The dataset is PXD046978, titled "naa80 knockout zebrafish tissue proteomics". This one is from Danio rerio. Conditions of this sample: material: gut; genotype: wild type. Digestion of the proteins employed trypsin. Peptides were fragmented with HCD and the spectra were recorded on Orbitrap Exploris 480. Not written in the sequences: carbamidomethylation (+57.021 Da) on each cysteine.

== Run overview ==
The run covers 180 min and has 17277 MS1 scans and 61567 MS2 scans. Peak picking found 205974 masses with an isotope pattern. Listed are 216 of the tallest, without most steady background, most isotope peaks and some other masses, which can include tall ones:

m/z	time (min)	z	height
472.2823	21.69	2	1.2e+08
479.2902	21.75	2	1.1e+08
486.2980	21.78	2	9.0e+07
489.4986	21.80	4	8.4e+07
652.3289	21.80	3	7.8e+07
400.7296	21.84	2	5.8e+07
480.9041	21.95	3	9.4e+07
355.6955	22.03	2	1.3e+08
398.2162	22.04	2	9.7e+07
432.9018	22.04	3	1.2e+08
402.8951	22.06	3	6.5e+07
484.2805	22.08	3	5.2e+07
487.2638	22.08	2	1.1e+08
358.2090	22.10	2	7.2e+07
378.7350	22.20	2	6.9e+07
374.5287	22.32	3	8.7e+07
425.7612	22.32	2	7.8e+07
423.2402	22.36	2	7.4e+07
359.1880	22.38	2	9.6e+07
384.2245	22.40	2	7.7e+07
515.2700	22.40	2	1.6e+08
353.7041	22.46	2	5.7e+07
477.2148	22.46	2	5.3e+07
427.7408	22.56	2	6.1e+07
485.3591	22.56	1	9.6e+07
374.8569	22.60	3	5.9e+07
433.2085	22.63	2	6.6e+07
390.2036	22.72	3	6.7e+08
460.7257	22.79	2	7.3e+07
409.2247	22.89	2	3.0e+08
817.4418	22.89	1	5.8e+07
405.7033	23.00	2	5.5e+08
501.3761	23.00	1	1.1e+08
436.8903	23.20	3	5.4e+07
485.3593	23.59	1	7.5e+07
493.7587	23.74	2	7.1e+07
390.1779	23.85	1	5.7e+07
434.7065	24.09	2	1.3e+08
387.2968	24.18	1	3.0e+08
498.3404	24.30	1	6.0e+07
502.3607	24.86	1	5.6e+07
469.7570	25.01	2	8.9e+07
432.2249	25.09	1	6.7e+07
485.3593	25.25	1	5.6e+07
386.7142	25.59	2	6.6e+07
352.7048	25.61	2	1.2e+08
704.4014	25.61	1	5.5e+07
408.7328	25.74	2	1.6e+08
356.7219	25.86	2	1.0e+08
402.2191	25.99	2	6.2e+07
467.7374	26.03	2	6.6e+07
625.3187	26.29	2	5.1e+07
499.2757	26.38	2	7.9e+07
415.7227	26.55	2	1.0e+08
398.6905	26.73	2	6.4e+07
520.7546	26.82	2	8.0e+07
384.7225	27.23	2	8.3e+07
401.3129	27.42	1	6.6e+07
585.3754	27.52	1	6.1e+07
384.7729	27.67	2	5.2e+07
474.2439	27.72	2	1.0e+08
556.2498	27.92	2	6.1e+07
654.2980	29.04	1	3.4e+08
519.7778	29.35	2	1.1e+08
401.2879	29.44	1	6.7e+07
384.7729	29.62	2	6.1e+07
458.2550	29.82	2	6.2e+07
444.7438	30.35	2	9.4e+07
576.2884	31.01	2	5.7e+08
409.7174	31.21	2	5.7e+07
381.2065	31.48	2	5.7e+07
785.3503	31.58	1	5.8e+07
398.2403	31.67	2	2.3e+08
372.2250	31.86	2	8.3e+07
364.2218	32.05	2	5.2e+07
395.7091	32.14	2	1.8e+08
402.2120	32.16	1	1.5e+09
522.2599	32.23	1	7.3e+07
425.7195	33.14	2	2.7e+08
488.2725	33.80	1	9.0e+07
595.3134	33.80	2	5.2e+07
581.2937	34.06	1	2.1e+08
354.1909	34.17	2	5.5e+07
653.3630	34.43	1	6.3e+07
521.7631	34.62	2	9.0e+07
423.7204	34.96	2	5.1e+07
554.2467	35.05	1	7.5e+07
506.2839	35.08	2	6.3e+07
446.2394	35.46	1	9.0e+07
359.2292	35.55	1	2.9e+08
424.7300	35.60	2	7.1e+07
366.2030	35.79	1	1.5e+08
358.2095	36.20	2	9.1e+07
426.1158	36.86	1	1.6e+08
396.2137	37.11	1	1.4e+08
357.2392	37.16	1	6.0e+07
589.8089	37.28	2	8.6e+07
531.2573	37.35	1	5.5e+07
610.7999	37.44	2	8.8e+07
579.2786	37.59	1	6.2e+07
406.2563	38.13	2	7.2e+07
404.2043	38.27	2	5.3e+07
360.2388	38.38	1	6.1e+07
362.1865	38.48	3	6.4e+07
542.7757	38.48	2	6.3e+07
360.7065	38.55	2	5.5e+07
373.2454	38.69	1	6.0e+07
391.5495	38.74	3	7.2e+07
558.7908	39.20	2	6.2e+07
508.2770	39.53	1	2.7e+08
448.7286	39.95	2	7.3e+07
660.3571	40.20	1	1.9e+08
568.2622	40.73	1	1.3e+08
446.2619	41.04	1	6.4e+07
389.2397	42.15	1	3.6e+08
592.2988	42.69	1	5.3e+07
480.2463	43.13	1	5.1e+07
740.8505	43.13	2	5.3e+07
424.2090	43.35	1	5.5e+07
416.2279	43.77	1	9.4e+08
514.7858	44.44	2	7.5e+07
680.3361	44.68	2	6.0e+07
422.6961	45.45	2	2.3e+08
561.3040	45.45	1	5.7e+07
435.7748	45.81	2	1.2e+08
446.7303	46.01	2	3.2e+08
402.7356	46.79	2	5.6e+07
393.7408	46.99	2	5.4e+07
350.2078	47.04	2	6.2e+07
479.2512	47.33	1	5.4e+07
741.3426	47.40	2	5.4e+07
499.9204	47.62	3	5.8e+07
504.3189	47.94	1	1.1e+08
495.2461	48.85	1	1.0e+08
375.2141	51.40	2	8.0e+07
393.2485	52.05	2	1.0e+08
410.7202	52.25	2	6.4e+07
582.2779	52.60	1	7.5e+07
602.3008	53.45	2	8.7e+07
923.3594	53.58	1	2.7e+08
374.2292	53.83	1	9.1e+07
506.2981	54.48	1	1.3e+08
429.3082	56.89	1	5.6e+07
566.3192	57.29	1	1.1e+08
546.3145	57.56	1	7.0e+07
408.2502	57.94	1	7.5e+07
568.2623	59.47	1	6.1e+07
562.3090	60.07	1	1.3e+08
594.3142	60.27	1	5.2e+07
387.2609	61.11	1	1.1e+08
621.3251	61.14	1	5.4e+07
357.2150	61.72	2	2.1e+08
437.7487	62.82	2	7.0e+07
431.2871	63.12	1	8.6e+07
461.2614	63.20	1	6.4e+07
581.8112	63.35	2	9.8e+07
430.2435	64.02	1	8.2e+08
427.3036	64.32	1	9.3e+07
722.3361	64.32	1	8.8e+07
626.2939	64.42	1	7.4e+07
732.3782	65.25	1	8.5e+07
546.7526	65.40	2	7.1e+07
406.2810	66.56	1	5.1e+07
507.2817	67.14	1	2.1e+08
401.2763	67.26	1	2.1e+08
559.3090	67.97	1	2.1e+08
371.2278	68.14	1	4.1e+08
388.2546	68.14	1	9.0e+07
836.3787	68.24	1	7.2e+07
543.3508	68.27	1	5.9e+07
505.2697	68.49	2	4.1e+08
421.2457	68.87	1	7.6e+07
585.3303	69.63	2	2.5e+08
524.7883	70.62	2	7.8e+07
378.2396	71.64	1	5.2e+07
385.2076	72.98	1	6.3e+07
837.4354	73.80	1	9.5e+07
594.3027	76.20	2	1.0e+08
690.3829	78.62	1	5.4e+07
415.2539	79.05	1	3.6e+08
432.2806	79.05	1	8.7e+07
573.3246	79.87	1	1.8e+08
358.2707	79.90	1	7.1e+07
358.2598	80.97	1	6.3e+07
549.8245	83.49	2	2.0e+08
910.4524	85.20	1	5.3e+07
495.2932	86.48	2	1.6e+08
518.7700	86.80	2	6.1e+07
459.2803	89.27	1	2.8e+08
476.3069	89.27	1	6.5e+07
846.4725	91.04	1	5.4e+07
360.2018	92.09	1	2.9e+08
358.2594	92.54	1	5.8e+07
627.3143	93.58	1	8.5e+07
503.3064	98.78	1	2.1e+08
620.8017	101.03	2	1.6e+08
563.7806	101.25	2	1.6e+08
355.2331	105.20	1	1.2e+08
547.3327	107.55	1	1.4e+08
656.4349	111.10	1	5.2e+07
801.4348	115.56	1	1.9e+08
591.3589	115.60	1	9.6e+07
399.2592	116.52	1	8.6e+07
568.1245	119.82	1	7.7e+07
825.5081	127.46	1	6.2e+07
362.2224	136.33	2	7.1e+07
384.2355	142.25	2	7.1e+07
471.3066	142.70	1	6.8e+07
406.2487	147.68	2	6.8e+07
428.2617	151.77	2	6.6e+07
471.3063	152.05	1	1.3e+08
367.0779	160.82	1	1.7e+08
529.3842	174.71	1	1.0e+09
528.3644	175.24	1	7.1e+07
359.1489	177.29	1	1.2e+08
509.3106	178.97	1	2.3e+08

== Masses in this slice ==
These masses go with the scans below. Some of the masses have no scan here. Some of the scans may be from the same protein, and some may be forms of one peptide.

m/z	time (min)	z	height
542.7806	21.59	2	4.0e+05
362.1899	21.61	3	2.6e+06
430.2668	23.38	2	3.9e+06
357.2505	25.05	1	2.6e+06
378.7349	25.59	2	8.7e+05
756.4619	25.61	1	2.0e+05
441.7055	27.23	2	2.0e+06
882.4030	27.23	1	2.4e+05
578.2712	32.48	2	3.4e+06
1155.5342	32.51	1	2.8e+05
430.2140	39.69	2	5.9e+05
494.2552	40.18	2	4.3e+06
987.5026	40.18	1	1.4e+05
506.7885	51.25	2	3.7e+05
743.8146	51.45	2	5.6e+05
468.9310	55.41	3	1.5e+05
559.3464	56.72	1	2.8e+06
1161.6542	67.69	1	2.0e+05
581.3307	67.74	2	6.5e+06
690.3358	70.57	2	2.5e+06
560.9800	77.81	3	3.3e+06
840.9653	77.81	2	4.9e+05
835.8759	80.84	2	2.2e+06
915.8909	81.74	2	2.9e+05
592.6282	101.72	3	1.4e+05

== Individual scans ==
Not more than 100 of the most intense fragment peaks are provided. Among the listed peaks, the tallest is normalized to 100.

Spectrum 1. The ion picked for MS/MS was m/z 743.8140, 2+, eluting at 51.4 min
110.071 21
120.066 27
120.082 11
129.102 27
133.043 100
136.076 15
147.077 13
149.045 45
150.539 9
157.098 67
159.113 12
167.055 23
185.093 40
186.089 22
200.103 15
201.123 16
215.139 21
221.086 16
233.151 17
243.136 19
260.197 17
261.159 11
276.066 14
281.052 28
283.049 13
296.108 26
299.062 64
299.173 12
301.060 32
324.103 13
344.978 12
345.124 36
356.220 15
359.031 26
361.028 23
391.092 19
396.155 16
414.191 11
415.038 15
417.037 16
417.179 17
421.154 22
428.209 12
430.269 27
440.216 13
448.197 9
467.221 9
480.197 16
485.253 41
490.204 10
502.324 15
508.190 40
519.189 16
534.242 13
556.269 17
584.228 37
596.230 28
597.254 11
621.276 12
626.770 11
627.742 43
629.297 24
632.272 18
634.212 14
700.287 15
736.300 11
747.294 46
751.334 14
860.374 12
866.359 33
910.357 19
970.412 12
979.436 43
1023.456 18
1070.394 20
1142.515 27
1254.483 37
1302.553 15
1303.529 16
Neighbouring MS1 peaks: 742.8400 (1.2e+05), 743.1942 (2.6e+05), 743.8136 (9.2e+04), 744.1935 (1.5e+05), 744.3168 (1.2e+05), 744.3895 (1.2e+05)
Peptide candidates:
* SPCYIDKDCDLT (prob. 99%)
Source protein: Aldehyde dehydrogenase family 3 member A2b isoform X1 (aldh3a2b, A0AC58I8M7)
Fragment matches: 120.066 is y1 | 233.151 is y2 | 751.334 is y6 | 866.359 is y7 | 1142.515 is y9 | 1302.553 is y10 | 700.287 is y11 2+ | 185.093 is b2 | 345.124 is b3 | 508.190 is b4 | 621.276 is b5 | 736.300 is b6 | 979.436 is b8 | 1254.483 is b10 | 627.742 is b10 2+ | 215.139 is y2-H2O | 157.098 is a2 | 480.197 is a4 | 391.092 is int(DCD) | 421.154 is int(PCY) | 519.189 is int(DKDC) | 534.242 is int(PCYI) | 133.043 is imm C(cam) | 136.076 is imm Y

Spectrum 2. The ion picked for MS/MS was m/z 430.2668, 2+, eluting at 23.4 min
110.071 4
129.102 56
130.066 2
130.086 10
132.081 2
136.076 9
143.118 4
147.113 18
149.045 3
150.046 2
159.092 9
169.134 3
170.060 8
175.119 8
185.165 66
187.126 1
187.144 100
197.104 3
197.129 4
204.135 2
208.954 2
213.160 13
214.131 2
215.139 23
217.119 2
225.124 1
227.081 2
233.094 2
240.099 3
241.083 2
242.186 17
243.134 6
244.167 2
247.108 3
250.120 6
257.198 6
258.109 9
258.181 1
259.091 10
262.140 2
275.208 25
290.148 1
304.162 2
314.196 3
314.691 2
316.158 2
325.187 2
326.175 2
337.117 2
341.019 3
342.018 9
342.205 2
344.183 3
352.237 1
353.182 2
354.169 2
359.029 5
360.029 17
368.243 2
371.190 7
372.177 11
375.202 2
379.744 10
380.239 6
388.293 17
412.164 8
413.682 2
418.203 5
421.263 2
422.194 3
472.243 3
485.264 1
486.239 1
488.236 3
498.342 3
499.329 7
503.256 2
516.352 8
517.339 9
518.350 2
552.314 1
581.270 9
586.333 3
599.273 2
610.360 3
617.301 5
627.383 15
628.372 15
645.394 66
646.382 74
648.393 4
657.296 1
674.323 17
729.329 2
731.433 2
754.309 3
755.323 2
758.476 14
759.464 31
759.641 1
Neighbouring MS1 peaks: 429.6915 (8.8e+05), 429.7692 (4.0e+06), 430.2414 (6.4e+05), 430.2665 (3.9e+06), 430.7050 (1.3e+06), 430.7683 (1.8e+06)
Peptide candidates:
* VIEEIKK as its M+1 isotope (prob. 90%)
Source protein: Aldehyde dehydrogenase family 3 member A2b isoform X1 (aldh3a2b, A0AC58I8M7)
Fragment matches: 147.113 is y1 | 275.208 is y2 | 388.293 is y3 | 517.339 is y4 | 646.382 is y5 | 759.464 is y6 | 380.239 is y6 2+ | 213.160 is b2 | 342.205 is b3 | 129.102 is y1-H2O | 130.086 is y1-NH3 | 257.198 is y2-H2O | 258.181 is y2-NH3 | 499.329 is y4-H2O | 628.372 is y5-H2O | 314.691 is y5-H2O 2+ | 185.165 is a2 | 421.263 is prec-NH3 2+ | 354.169 is int(IEE-H2O) | 372.177 is int(IEE) | 485.264 is int(IEEI)

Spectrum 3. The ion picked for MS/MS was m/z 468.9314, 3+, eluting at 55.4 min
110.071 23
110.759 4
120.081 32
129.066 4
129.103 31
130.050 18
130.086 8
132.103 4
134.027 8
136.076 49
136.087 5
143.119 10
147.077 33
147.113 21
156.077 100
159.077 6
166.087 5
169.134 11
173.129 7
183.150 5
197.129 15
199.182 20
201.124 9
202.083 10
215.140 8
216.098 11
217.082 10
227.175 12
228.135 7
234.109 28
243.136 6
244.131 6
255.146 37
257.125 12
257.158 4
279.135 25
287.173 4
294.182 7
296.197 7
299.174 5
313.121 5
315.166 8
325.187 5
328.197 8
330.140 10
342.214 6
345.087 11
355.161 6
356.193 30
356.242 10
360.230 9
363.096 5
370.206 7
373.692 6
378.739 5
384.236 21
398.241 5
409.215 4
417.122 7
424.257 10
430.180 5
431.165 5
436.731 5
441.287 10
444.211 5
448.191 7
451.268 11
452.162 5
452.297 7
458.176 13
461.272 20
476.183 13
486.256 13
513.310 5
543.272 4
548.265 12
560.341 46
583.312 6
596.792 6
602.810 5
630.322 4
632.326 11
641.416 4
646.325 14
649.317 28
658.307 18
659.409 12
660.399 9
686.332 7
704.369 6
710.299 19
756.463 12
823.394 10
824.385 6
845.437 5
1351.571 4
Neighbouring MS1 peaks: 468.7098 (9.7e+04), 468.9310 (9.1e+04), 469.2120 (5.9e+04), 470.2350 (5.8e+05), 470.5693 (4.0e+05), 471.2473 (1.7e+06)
Peptide candidates:
* DKELYPVVTGGVK (prob. 99%)
Source protein: Aldehyde dehydrogenase family 3 member A2b isoform X1 (aldh3a2b, A0AC58I8M7)
Fragment matches: 147.113 is y1 | 360.230 is y4 | 461.272 is y5 | 560.341 is y6 | 659.409 is y7 | 756.463 is y8 | 378.739 is y8 2+ | 244.131 is b2 | 486.256 is b4 | 649.317 is b5 | 373.692 is b6 2+ | 845.437 is b7 | 129.103 is y1-H2O | 130.086 is y1-NH3 | 342.214 is y4-H2O | 451.268 is y9-H2O 2+ | 355.161 is b3-H2O | 543.272 is b10-NH3 2+ | 216.098 is int(TGG) | 296.197 is int(PVV) | 315.166 is int(VTGG) | 136.076 is imm Y

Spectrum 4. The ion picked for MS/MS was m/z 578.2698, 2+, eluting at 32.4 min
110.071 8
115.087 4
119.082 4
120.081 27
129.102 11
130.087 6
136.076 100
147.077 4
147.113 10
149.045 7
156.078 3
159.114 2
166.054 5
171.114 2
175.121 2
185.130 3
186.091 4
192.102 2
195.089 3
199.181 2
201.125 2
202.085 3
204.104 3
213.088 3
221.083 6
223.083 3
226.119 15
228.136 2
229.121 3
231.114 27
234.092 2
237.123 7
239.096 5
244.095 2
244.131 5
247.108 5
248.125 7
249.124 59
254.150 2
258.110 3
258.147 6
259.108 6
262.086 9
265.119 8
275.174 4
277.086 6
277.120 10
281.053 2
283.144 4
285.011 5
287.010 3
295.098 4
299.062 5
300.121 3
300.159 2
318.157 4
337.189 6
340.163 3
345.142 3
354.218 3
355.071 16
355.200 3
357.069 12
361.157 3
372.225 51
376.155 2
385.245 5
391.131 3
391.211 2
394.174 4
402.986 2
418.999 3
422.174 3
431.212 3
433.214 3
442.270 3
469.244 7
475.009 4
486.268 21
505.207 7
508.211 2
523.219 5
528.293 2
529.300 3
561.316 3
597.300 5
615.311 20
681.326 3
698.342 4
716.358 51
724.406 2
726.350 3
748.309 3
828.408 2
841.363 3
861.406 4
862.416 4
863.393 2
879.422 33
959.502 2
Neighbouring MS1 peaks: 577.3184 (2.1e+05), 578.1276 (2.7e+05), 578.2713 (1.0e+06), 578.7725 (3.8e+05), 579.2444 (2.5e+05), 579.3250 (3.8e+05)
Peptide candidates:
* EFYTENPQK (prob. 99%)
Source protein: Aldehyde dehydrogenase family 3 member A2b isoform X1 (aldh3a2b, A0AC58I8M7)
Fragment matches: 147.113 is y1 | 275.174 is y2 | 372.225 is y3 | 486.268 is y4 | 615.311 is y5 | 716.358 is y6 | 879.422 is y7 | 277.120 is b2 | 129.102 is y1-H2O | 130.087 is y1-NH3 | 258.147 is y2-NH3 | 355.200 is y3-NH3 | 469.244 is y4-NH3 | 597.300 is y5-H2O | 698.342 is y6-H2O | 861.406 is y7-H2O | 431.212 is y7-H2O 2+ | 259.108 is b2-H2O | 422.174 is b3-H2O | 523.219 is b4-H2O | 249.124 is a2 | 226.119 is int(PQ) | 237.123 is int(YT-CO) | 244.095 is int(EN) | 247.108 is int(YT-H2O) | 265.119 is int(YT) | 340.163 is int(NPQ) | 345.142 is int(TEN) | 120.081 is imm F | 136.076 is imm Y | 862.416 is y7-H2O 13C

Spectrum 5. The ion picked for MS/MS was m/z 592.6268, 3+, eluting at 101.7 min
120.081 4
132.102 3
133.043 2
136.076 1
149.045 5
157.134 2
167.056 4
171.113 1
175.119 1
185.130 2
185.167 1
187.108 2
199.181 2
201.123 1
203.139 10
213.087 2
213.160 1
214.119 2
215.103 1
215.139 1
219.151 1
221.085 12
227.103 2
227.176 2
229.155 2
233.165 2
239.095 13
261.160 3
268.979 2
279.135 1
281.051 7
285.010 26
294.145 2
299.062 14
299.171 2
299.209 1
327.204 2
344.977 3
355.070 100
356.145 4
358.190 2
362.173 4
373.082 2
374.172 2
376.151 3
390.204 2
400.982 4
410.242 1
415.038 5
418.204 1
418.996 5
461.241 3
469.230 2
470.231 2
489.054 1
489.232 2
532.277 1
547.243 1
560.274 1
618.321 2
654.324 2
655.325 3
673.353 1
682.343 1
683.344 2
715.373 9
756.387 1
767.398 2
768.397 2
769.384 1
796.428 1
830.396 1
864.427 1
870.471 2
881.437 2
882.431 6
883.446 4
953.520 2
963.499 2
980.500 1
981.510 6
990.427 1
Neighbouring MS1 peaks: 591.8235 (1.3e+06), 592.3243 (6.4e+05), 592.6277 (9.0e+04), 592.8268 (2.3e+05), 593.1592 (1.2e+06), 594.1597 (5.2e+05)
Peptide candidates:
* IAPDYILCDPSIQDR (prob. 90%)
Source protein: Aldehyde dehydrogenase family 3 member A2b isoform X1 (aldh3a2b, A0AC58I8M7)
Fragment matches: 175.119 is y1 | 418.204 is y3 | 618.321 is y5 | 715.373 is y6 | 358.190 is y6 2+ | 830.396 is y7 | 990.427 is y8 | 185.130 is b2 | 560.274 is b5 | 673.353 is b6 | 157.134 is a2 | 532.277 is a5 | 133.043 is imm C(cam) | 136.076 is imm Y

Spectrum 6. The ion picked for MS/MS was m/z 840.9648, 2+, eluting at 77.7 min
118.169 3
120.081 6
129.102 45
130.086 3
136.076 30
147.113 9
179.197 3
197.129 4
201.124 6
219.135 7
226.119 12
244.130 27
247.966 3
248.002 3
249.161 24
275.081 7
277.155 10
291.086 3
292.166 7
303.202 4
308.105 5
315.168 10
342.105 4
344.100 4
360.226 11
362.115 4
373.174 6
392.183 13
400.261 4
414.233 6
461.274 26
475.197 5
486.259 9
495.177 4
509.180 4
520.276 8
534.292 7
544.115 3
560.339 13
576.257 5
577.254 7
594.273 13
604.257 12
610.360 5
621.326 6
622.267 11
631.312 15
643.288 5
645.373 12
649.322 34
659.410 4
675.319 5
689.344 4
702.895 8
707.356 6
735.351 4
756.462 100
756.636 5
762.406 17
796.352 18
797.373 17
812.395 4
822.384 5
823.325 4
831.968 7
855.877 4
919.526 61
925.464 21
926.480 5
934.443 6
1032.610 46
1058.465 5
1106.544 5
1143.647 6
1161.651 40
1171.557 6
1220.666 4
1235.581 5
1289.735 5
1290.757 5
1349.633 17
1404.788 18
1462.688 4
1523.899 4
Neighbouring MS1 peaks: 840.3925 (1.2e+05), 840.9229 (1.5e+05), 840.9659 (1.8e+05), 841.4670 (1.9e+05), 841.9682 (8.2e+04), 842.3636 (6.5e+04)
Compared with scan 3, this peptide measures about 276.14 Da heavier. Recurring here: scan 3's y1, y4, y5, y6, y7 and y8. Moved by the same mass: scan 3's b2 to 520.276 (b4 here), b4 to 762.406 (b6 here), b5 to 925.464 (b7 here).
Peptide candidates:
* YLDKELYPVVTGGVK (prob. 99%)
Source protein: Aldehyde dehydrogenase family 3 member A2b isoform X1 (aldh3a2b, A0AC58I8M7)
Fragment matches: 147.113 is y1 | 303.202 is y3 | 360.226 is y4 | 461.274 is y5 | 560.339 is y6 | 659.410 is y7 | 756.462 is y8 | 919.526 is y9 | 1032.610 is y10 | 1161.651 is y11 | 1289.735 is y12 | 645.373 is y12 2+ | 1404.788 is y13 | 702.895 is y13 2+ | 277.155 is b2 | 392.183 is b3 | 520.276 is b4 | 649.322 is b5 | 762.406 is b6 | 925.464 is b7 | 1220.666 is b10 | 129.102 is y1-H2O | 130.086 is y1-NH3 | 1143.647 is y11-H2O | 631.312 is b5-H2O | 249.161 is a2 | 621.326 is a5 | 831.968 is prec-H2O 2+ | 197.129 is int(PV) | 201.124 is int(VT) | 244.130 is int(DK) | 315.168 is int(VTGG) | 373.174 is int(DKE) | 486.259 is int(LDKE) | 534.292 is int(KELY) | 136.076 is imm Y

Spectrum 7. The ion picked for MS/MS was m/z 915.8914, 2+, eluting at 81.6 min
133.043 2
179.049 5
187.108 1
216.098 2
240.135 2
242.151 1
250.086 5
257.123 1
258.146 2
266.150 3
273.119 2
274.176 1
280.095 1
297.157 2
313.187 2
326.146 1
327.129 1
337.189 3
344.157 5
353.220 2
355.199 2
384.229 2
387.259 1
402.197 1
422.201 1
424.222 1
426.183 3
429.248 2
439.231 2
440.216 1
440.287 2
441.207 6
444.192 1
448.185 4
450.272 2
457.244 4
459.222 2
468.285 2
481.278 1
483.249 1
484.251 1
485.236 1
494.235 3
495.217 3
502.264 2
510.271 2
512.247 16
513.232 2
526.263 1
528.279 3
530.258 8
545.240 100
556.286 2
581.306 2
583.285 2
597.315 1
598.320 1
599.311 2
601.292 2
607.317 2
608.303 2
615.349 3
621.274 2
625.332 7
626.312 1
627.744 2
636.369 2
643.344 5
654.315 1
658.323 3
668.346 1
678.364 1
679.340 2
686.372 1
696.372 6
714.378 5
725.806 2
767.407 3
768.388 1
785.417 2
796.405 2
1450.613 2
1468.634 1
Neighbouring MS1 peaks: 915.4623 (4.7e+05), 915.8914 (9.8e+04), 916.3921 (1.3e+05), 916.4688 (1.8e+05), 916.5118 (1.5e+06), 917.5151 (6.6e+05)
Peptide candidates:
* SPCYIDKDCDLTIAC (prob. 65%)
* none of these (prob. 35%)
Source protein: Aldehyde dehydrogenase family 3 member A2b isoform X1 (aldh3a2b, A0AC58I8M7), if the peptide is right
Fragment matches: 179.049 is y1 | 250.086 is y2 | 621.274 is b5 | 627.744 is b10 2+ | 1450.613 is b12-H2O | 725.806 is b12-H2O 2+ | 133.043 is imm C(cam)

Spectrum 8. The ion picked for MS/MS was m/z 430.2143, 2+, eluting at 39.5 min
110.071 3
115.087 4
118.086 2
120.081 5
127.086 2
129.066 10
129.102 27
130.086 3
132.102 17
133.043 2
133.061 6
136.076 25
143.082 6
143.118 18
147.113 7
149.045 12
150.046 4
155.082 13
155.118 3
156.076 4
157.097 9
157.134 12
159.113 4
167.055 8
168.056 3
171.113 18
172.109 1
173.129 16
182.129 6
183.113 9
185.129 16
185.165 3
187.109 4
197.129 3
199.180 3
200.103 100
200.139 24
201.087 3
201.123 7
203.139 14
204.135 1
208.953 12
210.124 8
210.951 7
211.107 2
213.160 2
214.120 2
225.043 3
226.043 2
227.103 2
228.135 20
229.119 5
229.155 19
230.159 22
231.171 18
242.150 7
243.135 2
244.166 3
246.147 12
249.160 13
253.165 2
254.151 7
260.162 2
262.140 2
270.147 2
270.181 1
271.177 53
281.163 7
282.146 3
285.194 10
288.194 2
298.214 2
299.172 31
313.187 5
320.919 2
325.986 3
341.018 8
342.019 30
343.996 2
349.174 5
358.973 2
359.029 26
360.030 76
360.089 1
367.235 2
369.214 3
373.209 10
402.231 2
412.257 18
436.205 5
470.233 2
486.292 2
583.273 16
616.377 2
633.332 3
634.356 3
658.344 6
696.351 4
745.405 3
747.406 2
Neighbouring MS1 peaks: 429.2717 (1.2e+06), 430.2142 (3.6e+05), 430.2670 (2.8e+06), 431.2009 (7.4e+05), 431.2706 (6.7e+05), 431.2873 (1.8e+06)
Peptide candidates:
* YIFSSDK (prob. 90%)
Source protein: Aldehyde dehydrogenase family 3 member A2b isoform X1 (aldh3a2b, A0AC58I8M7)
Fragment matches: 147.113 is y1 | 262.140 is y2 | 349.174 is y3 | 436.205 is y4 | 583.273 is y5 | 696.351 is y6 | 129.102 is y1-H2O | 130.086 is y1-NH3 | 249.160 is a2 | 120.081 is imm F | 136.076 is imm Y

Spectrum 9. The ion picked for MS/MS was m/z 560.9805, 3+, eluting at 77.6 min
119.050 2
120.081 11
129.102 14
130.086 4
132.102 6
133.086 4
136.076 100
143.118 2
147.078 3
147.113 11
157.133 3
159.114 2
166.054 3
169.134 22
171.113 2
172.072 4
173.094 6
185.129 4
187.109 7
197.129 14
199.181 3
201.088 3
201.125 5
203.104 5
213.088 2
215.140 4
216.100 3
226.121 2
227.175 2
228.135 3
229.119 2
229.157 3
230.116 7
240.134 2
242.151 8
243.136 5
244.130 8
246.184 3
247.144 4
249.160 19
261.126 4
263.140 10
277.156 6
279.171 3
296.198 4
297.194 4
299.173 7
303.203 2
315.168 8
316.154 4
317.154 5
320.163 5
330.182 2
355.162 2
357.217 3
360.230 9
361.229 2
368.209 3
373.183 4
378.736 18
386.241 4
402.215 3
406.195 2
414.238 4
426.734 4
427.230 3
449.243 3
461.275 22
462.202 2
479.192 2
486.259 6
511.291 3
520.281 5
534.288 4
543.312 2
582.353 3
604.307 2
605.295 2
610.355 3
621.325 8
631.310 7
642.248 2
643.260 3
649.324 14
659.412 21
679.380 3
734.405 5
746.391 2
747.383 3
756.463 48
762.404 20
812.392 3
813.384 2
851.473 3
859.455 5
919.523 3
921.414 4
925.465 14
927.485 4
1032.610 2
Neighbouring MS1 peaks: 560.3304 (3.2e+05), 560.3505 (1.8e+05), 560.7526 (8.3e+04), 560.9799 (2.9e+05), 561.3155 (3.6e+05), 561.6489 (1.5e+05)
Same neutral mass as scan 6, in a different charge state and at about the same time. Recurring here: that scan's y1, y3, y4, y5, y7, y8, y9 and y10.
Peptide candidates:
* YLDKELYPVVTGGVK (prob. 99%)
Source protein: Aldehyde dehydrogenase family 3 member A2b isoform X1 (aldh3a2b, A0AC58I8M7)
Fragment matches: 147.113 is y1 | 246.184 is y2 | 303.203 is y3 | 360.230 is y4 | 461.275 is y5 | 659.412 is y7 | 756.463 is y8 | 378.736 is y8 2+ | 919.523 is y9 | 1032.610 is y10 | 277.156 is b2 | 520.281 is b4 | 649.324 is b5 | 762.404 is b6 | 925.465 is b7 | 129.102 is y1-H2O | 130.086 is y1-NH3 | 229.157 is y2-NH3 | 543.312 is y6-NH3 | 631.310 is b5-H2O | 316.154 is b5-H2O 2+ | 249.160 is a2 | 621.325 is a5 | 169.134 is int(PV-CO) | 197.129 is int(PV) | 201.125 is int(VT) | 215.140 is int(EL-CO) | 216.100 is int(TGG) | 229.119 is int(LD) | 243.136 is int(EL) | 244.130 is int(DK) | 261.126 is int(YP) | 296.198 is int(PVV) | 315.168 is int(VTGG) | 357.217 is int(LDK) | 486.259 is int(LDKE) | 511.291 is int(PVVTGG) | 136.076 is imm Y

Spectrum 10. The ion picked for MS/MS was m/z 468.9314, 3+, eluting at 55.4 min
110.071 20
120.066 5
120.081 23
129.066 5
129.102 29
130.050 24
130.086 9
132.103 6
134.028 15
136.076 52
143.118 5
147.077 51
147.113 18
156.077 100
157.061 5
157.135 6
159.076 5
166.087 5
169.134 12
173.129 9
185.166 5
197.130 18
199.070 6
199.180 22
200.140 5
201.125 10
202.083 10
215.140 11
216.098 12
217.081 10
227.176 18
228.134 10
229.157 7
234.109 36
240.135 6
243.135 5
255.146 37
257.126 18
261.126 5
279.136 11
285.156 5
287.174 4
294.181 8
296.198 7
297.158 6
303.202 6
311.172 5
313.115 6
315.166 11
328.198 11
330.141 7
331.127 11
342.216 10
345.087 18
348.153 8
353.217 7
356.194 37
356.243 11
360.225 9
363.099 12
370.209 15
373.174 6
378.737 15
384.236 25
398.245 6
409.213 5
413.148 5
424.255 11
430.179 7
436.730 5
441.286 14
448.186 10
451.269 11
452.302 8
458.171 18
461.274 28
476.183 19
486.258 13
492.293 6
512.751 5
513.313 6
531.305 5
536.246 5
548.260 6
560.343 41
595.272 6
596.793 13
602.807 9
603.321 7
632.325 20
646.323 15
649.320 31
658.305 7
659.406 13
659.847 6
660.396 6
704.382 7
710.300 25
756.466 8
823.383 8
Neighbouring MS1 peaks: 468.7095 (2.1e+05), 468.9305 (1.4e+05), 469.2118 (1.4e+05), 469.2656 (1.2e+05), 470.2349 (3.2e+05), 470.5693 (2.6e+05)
Same precursor as scan 3 and at about the same time. Recurring here: scan 3's b5, y1, y4, y5, y6, y7, y8 and y8 2+.
Peptide candidates:
* DKELYPVVTGGVK (prob. 99%)
Source protein: Aldehyde dehydrogenase family 3 member A2b isoform X1 (aldh3a2b, A0AC58I8M7)
Fragment matches: 147.113 is y1 | 303.202 is y3 | 360.225 is y4 | 461.274 is y5 | 560.343 is y6 | 659.406 is y7 | 756.466 is y8 | 378.737 is y8 2+ | 373.174 is b3 | 486.258 is b4 | 649.320 is b5 | 129.102 is y1-H2O | 130.086 is y1-NH3 | 229.157 is y2-NH3 | 342.216 is y4-H2O | 136.076 is imm Y

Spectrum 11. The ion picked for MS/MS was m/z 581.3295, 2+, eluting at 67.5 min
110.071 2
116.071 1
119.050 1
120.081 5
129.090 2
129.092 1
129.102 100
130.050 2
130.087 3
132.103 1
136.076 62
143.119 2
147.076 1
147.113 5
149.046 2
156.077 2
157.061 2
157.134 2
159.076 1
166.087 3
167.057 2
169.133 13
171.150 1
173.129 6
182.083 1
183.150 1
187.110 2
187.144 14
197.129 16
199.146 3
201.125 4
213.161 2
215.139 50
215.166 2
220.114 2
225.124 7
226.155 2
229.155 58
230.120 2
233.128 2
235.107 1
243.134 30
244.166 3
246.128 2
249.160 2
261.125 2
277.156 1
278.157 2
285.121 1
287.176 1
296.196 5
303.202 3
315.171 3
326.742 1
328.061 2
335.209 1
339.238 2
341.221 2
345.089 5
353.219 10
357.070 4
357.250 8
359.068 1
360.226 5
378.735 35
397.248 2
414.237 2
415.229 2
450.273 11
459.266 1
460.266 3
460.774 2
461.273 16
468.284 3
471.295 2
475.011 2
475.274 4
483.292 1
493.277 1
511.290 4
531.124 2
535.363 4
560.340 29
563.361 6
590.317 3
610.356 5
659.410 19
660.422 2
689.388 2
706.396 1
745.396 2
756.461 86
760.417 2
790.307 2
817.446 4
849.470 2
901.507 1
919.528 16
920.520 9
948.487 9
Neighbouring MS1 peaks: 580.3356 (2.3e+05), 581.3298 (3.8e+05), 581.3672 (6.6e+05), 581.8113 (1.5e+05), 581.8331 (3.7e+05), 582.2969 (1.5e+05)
Compared with scan 3, the neutral mass is about 243.13 Da lighter. Shared peaks include scan 3's y1, y4, y5, y6, y7, y8 and y8 2+. Shifted by that mass: scan 3's b4 to 243.134 (b2 here).
Peptide candidates:
* ELYPVVTGGVK (prob. 99%)
Source protein: Aldehyde dehydrogenase family 3 member A2b isoform X1 (aldh3a2b, A0AC58I8M7)
Fragment matches: 147.113 is y1 | 303.202 is y3 | 360.226 is y4 | 461.273 is y5 | 560.340 is y6 | 659.410 is y7 | 756.461 is y8 | 378.735 is y8 2+ | 919.528 is y9 | 460.266 is y9 2+ | 243.134 is b2 | 129.102 is y1-H2O | 130.087 is y1-NH3 | 229.155 is y2-NH3 | 901.507 is y9-H2O | 225.124 is b2-H2O | 215.139 is a2 | 159.076 is int(TG) | 169.133 is int(PV-CO) | 171.150 is int(VV-CO) | 173.129 is int(VT-CO) | 197.129 is int(PV) | 199.146 is int(VV) | 201.125 is int(VT) | 233.128 is int(YP-CO) | 249.160 is int(LY-CO) | 261.125 is int(YP) | 277.156 is int(LY) | 296.196 is int(PVV) | 397.248 is int(PVVT) | 511.290 is int(PVVTGG) | 136.076 is imm Y

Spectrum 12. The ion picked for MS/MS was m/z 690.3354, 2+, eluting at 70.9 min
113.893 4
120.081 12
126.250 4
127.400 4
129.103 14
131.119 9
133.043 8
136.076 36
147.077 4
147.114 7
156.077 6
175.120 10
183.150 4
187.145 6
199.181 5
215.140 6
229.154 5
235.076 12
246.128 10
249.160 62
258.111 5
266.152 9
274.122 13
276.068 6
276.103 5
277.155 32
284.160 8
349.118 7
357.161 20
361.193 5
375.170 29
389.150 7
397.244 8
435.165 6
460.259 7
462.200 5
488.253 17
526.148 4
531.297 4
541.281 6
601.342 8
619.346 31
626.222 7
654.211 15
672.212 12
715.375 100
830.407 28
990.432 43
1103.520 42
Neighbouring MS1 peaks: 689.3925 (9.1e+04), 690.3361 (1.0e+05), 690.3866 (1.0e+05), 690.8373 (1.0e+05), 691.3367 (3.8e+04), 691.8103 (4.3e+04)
Compared with scan 5, this peptide measures about 396.20 Da lighter. The peaks in common include that scan's y1, y6, y7 and y8. Moved by the same mass: that scan's b6 to 277.155 (b2 here).
Peptide candidates:
* YILCDPSIQDR (prob. 99%)
Source protein: Aldehyde dehydrogenase family 3 member A2b isoform X1 (aldh3a2b, A0AC58I8M7)
Fragment matches: 175.120 is y1 | 531.297 is y4 | 715.375 is y6 | 830.407 is y7 | 990.432 is y8 | 1103.520 is y9 | 277.155 is b2 | 249.160 is a2 | 246.128 is int(LC-CO) | 274.122 is int(LC) | 276.068 is int(CD) | 389.150 is int(LCD) | 133.043 is imm C(cam) | 136.076 is imm Y

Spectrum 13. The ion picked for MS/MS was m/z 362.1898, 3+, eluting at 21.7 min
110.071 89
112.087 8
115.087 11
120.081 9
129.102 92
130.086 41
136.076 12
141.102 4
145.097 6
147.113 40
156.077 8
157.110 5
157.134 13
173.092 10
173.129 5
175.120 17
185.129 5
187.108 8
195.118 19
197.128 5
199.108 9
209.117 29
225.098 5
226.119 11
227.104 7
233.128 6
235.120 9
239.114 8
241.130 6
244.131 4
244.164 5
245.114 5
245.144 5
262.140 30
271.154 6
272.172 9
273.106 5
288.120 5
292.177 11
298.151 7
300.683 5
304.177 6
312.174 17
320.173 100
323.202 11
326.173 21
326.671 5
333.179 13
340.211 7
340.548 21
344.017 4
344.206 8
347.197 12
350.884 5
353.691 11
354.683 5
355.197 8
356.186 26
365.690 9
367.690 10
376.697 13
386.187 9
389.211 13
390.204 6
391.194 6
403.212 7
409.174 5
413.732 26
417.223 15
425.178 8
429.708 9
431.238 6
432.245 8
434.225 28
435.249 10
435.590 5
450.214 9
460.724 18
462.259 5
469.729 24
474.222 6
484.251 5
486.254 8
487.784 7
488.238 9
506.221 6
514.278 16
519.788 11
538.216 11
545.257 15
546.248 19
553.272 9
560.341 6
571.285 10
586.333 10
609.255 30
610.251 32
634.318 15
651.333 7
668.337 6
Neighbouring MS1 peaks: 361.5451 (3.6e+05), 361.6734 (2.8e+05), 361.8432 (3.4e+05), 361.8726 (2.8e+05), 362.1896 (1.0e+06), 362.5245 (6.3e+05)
Peptide candidates:
* RYPPHTADK (prob. 99%)
Source protein: Aldehyde dehydrogenase family 3 member A2b isoform X1 (aldh3a2b, A0AC58I8M7)
Fragment matches: 147.113 is y1 | 262.140 is y2 | 333.179 is y3 | 434.225 is y4 | 571.285 is y5 | 668.337 is y6 | 320.173 is b2 | 417.223 is b3 | 209.117 is b3 2+ | 514.278 is b4 | 651.333 is b5 | 326.173 is b5 2+ | 376.697 is b6 2+ | 469.729 is b8 2+ | 129.102 is y1-H2O | 130.086 is y1-NH3 | 244.131 is y2-H2O | 245.114 is y2-NH3 | 553.272 is y5-H2O | 634.318 is b5-NH3 | 367.690 is b6-H2O 2+ | 403.212 is b7-H2O 2+ | 460.724 is b8-H2O 2+ | 292.177 is a2 | 356.186 is prec-H2O 3+ | 145.097 is int(TA-CO) | 173.092 is int(TA) | 235.120 is int(PH) | 239.114 is int(HT) | 288.120 is int(TAD) | 425.178 is int(HTAD) | 110.071 is imm H | 112.087 is imm R-NH3 | 136.076 is imm Y

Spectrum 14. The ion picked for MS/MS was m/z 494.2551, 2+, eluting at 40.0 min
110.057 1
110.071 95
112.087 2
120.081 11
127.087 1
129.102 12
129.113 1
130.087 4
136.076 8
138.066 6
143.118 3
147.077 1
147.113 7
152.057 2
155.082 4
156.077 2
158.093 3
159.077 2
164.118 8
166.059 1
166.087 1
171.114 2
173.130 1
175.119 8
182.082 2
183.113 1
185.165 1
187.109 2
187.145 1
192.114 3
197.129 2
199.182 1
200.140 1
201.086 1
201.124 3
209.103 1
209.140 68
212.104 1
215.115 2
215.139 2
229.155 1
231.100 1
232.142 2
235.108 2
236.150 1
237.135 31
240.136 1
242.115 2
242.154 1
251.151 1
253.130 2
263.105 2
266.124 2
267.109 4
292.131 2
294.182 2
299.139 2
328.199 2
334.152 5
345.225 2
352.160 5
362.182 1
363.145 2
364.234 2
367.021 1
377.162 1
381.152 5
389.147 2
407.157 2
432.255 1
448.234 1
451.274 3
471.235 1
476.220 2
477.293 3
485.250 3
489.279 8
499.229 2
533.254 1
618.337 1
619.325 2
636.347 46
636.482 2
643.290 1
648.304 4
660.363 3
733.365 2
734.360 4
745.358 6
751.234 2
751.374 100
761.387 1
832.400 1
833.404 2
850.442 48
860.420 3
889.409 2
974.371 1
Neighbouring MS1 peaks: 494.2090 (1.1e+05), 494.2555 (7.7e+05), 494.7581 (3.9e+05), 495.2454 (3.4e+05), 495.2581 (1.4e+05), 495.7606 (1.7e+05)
Peptide candidates:
* HVDFGSLGR (prob. 99%)
Source protein: Aldehyde dehydrogenase family 3 member A2b isoform X1 (aldh3a2b, A0AC58I8M7)
Fragment matches: 175.119 is y1 | 232.142 is y2 | 345.225 is y3 | 432.255 is y4 | 489.279 is y5 | 636.347 is y6 | 751.374 is y7 | 850.442 is y8 | 237.135 is b2 | 352.160 is b3 | 499.229 is b4 | 643.290 is b6 | 158.093 is y1-NH3 | 215.115 is y2-NH3 | 328.199 is y3-NH3 | 618.337 is y6-H2O | 619.325 is y6-NH3 | 733.365 is y7-H2O | 334.152 is b3-H2O | 209.140 is a2 | 471.235 is a4 | 485.250 is prec-H2O 2+ | 143.118 is int(LG-CO) | 171.114 is int(LG) | 173.130 is int(SL-CO) | 183.113 is int(SL-H2O) | 201.124 is int(SL) | 235.108 is int(DF-CO) | 263.105 is int(DF) | 292.131 is int(FGS) | 407.157 is int(DFGS) | 110.071 is imm H | 112.087 is imm R-NH3 | 120.081 is imm F | 129.113 is imm R

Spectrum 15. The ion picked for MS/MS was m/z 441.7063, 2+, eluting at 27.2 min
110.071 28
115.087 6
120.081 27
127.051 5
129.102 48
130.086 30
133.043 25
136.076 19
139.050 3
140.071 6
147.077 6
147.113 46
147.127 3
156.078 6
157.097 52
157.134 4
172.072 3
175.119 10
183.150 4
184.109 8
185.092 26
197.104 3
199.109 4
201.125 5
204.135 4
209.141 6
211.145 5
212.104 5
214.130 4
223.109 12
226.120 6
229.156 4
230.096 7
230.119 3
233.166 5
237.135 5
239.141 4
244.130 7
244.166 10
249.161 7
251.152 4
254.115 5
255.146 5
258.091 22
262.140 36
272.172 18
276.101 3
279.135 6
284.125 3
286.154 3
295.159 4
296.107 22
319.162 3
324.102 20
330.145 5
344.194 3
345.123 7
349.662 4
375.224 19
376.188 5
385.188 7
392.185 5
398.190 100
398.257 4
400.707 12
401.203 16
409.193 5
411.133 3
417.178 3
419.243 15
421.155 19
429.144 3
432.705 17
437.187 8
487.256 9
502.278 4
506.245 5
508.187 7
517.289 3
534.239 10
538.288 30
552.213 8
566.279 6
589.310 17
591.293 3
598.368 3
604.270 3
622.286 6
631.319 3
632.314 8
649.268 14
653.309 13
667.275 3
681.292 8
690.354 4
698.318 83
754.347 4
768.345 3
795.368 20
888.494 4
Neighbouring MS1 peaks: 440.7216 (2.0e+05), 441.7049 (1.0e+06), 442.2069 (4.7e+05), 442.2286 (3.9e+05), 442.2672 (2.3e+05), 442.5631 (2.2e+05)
Against scan 1, the neutral mass is about 604.22 Da lighter. Recurring here: scan 1's b2, b3 and b4. Shifted by that mass, divided by the ion's charge: that scan's y6 to 147.113 (y1 here), y7 to 262.140 (y2 here), y9 to 538.288 (y4 here), y11 2+ to 398.190 (y6 2+ here).
Peptide candidates:
* SPCYIDK (prob. 99%)
Source protein: Aldehyde dehydrogenase family 3 member A2b isoform X1 (aldh3a2b, A0AC58I8M7)
Fragment matches: 147.113 is y1 | 262.140 is y2 | 375.224 is y3 | 538.288 is y4 | 698.318 is y5 | 349.662 is y5 2+ | 795.368 is y6 | 398.190 is y6 2+ | 185.092 is b2 | 345.123 is b3 | 508.187 is b4 | 129.102 is y1-H2O | 130.086 is y1-NH3 | 244.130 is y2-H2O | 681.292 is y5-NH3 | 157.097 is a2 | 230.096 is int(PC-CO) | 258.091 is int(PC) | 296.107 is int(CY-CO) | 324.102 is int(CY) | 392.185 is int(YID) | 421.155 is int(PCY) | 437.187 is int(CYI) | 534.239 is int(PCYI) | 552.213 is int(CYID) | 649.268 is int(PCYID) | 133.043 is imm C(cam) | 136.076 is imm Y

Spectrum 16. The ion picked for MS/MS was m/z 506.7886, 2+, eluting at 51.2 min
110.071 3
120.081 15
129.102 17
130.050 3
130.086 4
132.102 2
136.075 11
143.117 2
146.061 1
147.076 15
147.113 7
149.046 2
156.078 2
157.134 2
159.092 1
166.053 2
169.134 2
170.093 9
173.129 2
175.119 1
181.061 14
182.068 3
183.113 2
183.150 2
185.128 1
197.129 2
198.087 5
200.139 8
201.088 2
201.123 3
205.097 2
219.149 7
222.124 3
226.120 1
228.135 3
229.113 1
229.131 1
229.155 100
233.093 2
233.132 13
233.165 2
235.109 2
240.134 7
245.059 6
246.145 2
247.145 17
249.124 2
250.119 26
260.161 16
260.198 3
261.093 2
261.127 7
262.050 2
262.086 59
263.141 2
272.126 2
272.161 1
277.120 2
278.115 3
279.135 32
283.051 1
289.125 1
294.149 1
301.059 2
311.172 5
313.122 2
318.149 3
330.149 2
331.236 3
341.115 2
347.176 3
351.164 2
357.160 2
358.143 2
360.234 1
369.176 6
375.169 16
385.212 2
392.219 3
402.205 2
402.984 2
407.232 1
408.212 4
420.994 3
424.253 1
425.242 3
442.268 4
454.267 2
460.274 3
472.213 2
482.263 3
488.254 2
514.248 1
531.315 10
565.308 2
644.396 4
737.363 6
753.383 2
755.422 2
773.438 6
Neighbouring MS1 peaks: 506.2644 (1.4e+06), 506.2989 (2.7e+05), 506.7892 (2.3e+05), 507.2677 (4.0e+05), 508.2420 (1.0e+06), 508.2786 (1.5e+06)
Peptide candidates:
* [Gln->pyro-Glu]-QKEIAEALK (prob. 90%)
Source protein: Aldehyde dehydrogenase family 3 member A2b isoform X1 (aldh3a2b, A0AC58I8M7)
Fragment matches: 147.113 is y1 | 260.198 is y2 | 331.236 is y3 | 460.274 is y4 | 531.315 is y5 | 644.396 is y6 | 773.438 is y7 | 240.134 is b2 | 369.176 is b3 | 482.263 is b4 | 753.383 is b7 | 129.102 is y1-H2O | 130.086 is y1-NH3 | 442.268 is y4-H2O | 755.422 is y7-H2O | 222.124 is b2-H2O | 351.164 is b3-H2O | 454.267 is a4

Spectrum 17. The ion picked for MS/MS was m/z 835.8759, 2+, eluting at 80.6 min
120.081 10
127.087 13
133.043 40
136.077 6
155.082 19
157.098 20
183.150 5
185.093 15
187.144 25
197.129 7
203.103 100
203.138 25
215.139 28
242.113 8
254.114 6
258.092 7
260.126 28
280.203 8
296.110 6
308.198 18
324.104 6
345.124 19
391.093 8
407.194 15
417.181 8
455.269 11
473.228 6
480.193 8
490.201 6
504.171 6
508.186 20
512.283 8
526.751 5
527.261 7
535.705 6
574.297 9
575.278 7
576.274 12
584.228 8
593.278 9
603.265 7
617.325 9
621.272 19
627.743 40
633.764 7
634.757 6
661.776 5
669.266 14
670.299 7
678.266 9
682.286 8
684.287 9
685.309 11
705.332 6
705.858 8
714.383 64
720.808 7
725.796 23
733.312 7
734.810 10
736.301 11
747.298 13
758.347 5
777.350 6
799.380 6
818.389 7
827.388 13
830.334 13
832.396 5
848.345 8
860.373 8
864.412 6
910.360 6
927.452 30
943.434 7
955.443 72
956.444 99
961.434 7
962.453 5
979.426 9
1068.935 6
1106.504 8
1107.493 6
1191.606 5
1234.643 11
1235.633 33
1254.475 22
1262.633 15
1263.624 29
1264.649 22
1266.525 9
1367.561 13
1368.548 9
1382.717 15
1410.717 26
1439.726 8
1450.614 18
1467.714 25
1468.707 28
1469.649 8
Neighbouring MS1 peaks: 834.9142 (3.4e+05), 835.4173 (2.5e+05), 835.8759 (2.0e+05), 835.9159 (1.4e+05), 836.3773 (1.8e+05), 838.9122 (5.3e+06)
Compared with scan 1, this peptide measures about 184.12 Da heavier. Shared peaks include scan 1's b2, b3, b4, b5, b6, b8, b10 and b10 2+.
Peptide candidates:
* SPCYIDKDCDLTIA (prob. 99%)
Source protein: Aldehyde dehydrogenase family 3 member A2b isoform X1 (aldh3a2b, A0AC58I8M7)
Fragment matches: 203.138 is y2 | 185.093 is b2 | 345.124 is b3 | 508.186 is b4 | 621.272 is b5 | 736.301 is b6 | 979.426 is b8 | 1254.475 is b10 | 627.743 is b10 2+ | 1367.561 is b11 | 684.287 is b11 2+ | 734.810 is b12 2+ | 1469.649 is y12-NH3 | 603.265 is b5-H2O | 1450.614 is b12-H2O | 725.796 is b12-H2O 2+ | 157.098 is a2 | 480.193 is a4 | 593.278 is a5 | 133.043 is imm C(cam) | 136.077 is imm Y

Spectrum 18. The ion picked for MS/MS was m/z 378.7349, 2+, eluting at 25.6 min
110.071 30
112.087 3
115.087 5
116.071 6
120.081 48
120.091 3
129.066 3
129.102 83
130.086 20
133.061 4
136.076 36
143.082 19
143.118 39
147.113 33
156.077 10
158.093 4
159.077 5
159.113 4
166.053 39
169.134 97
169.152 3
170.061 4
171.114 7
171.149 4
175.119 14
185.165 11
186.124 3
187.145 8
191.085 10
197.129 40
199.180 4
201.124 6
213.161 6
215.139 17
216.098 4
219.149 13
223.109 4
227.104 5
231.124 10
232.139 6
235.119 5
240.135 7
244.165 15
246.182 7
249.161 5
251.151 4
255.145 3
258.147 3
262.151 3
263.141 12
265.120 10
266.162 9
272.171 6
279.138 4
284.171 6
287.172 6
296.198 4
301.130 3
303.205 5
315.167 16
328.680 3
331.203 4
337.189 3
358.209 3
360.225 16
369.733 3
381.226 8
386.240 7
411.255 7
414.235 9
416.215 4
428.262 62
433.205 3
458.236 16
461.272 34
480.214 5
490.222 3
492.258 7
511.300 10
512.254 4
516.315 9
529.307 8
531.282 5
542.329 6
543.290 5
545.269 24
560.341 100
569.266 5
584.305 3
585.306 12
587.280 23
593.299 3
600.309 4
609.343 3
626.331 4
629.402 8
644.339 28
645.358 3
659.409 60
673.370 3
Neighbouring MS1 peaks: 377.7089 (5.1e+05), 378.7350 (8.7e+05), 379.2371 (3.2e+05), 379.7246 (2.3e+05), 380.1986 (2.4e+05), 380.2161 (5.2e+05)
Relative to scan 11, the neutral mass is about 405.19 Da lighter. Recurring here: that scan's y1, y3, y4, y5, y6 and y7.
Peptide candidates:
* PVVTGGVK (prob. 99%)
Source protein: Aldehyde dehydrogenase family 3 member A2b isoform X1 (aldh3a2b, A0AC58I8M7)
Fragment matches: 147.113 is y1 | 246.182 is y2 | 303.205 is y3 | 360.225 is y4 | 461.272 is y5 | 560.341 is y6 | 659.409 is y7 | 197.129 is b2 | 296.198 is b3 | 129.102 is y1-H2O | 130.086 is y1-NH3 | 542.329 is y6-H2O | 169.134 is a2 | 369.733 is prec-H2O 2+ | 216.098 is int(TGG) | 240.135 is int(VTG-H2O) | 258.147 is int(VTG) | 315.167 is int(VTGG)

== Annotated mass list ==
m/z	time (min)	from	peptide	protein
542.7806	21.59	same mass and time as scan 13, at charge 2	RYPPHTADK	aldh3a2b
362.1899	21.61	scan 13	RYPPHTADK	aldh3a2b
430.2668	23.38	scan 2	VIEEIKK as its M+1 isotope	aldh3a2b
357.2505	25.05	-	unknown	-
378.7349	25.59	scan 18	PVVTGGVK	aldh3a2b
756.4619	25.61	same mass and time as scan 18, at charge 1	PVVTGGVK	aldh3a2b
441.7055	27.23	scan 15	SPCYIDK	aldh3a2b
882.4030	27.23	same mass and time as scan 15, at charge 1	SPCYIDK	aldh3a2b
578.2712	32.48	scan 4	EFYTENPQK	aldh3a2b
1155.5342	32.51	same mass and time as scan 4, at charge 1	EFYTENPQK	aldh3a2b
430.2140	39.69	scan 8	YIFSSDK	aldh3a2b
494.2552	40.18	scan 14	HVDFGSLGR	aldh3a2b
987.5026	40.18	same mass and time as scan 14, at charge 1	HVDFGSLGR	aldh3a2b
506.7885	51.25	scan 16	[Gln->pyro-Glu]-QKEIAEALK	aldh3a2b
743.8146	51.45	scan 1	SPCYIDKDCDLT	aldh3a2b
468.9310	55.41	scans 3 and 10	DKELYPVVTGGVK	aldh3a2b
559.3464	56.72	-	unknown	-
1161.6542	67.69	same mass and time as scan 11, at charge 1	ELYPVVTGGVK	aldh3a2b
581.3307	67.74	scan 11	ELYPVVTGGVK	aldh3a2b
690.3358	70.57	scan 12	YILCDPSIQDR	aldh3a2b
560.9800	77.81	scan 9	YLDKELYPVVTGGVK	aldh3a2b
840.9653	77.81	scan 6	YLDKELYPVVTGGVK	aldh3a2b
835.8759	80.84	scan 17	SPCYIDKDCDLTIA	aldh3a2b
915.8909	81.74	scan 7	SPCYIDKDCDLTIAC (uncertain)	aldh3a2b, if the peptide is right
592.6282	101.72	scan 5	IAPDYILCDPSIQDR	aldh3a2b

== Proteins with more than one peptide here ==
- Scans 1, 2, 3, 4, 5, 6, 8, 9, 10, 11, 12, 13, 14, 15, 16, 17 and 18: 15 peptides of Aldehyde dehydrogenase family 3 member A2b isoform X1 (aldh3a2b, A0AC58I8M7). These scans cover residues 41-49, 157-171, 215-228, 245-266, 270-278, 365-371, 442-450 and 461-469 of its 490 residues. Scan 7 may belong here too.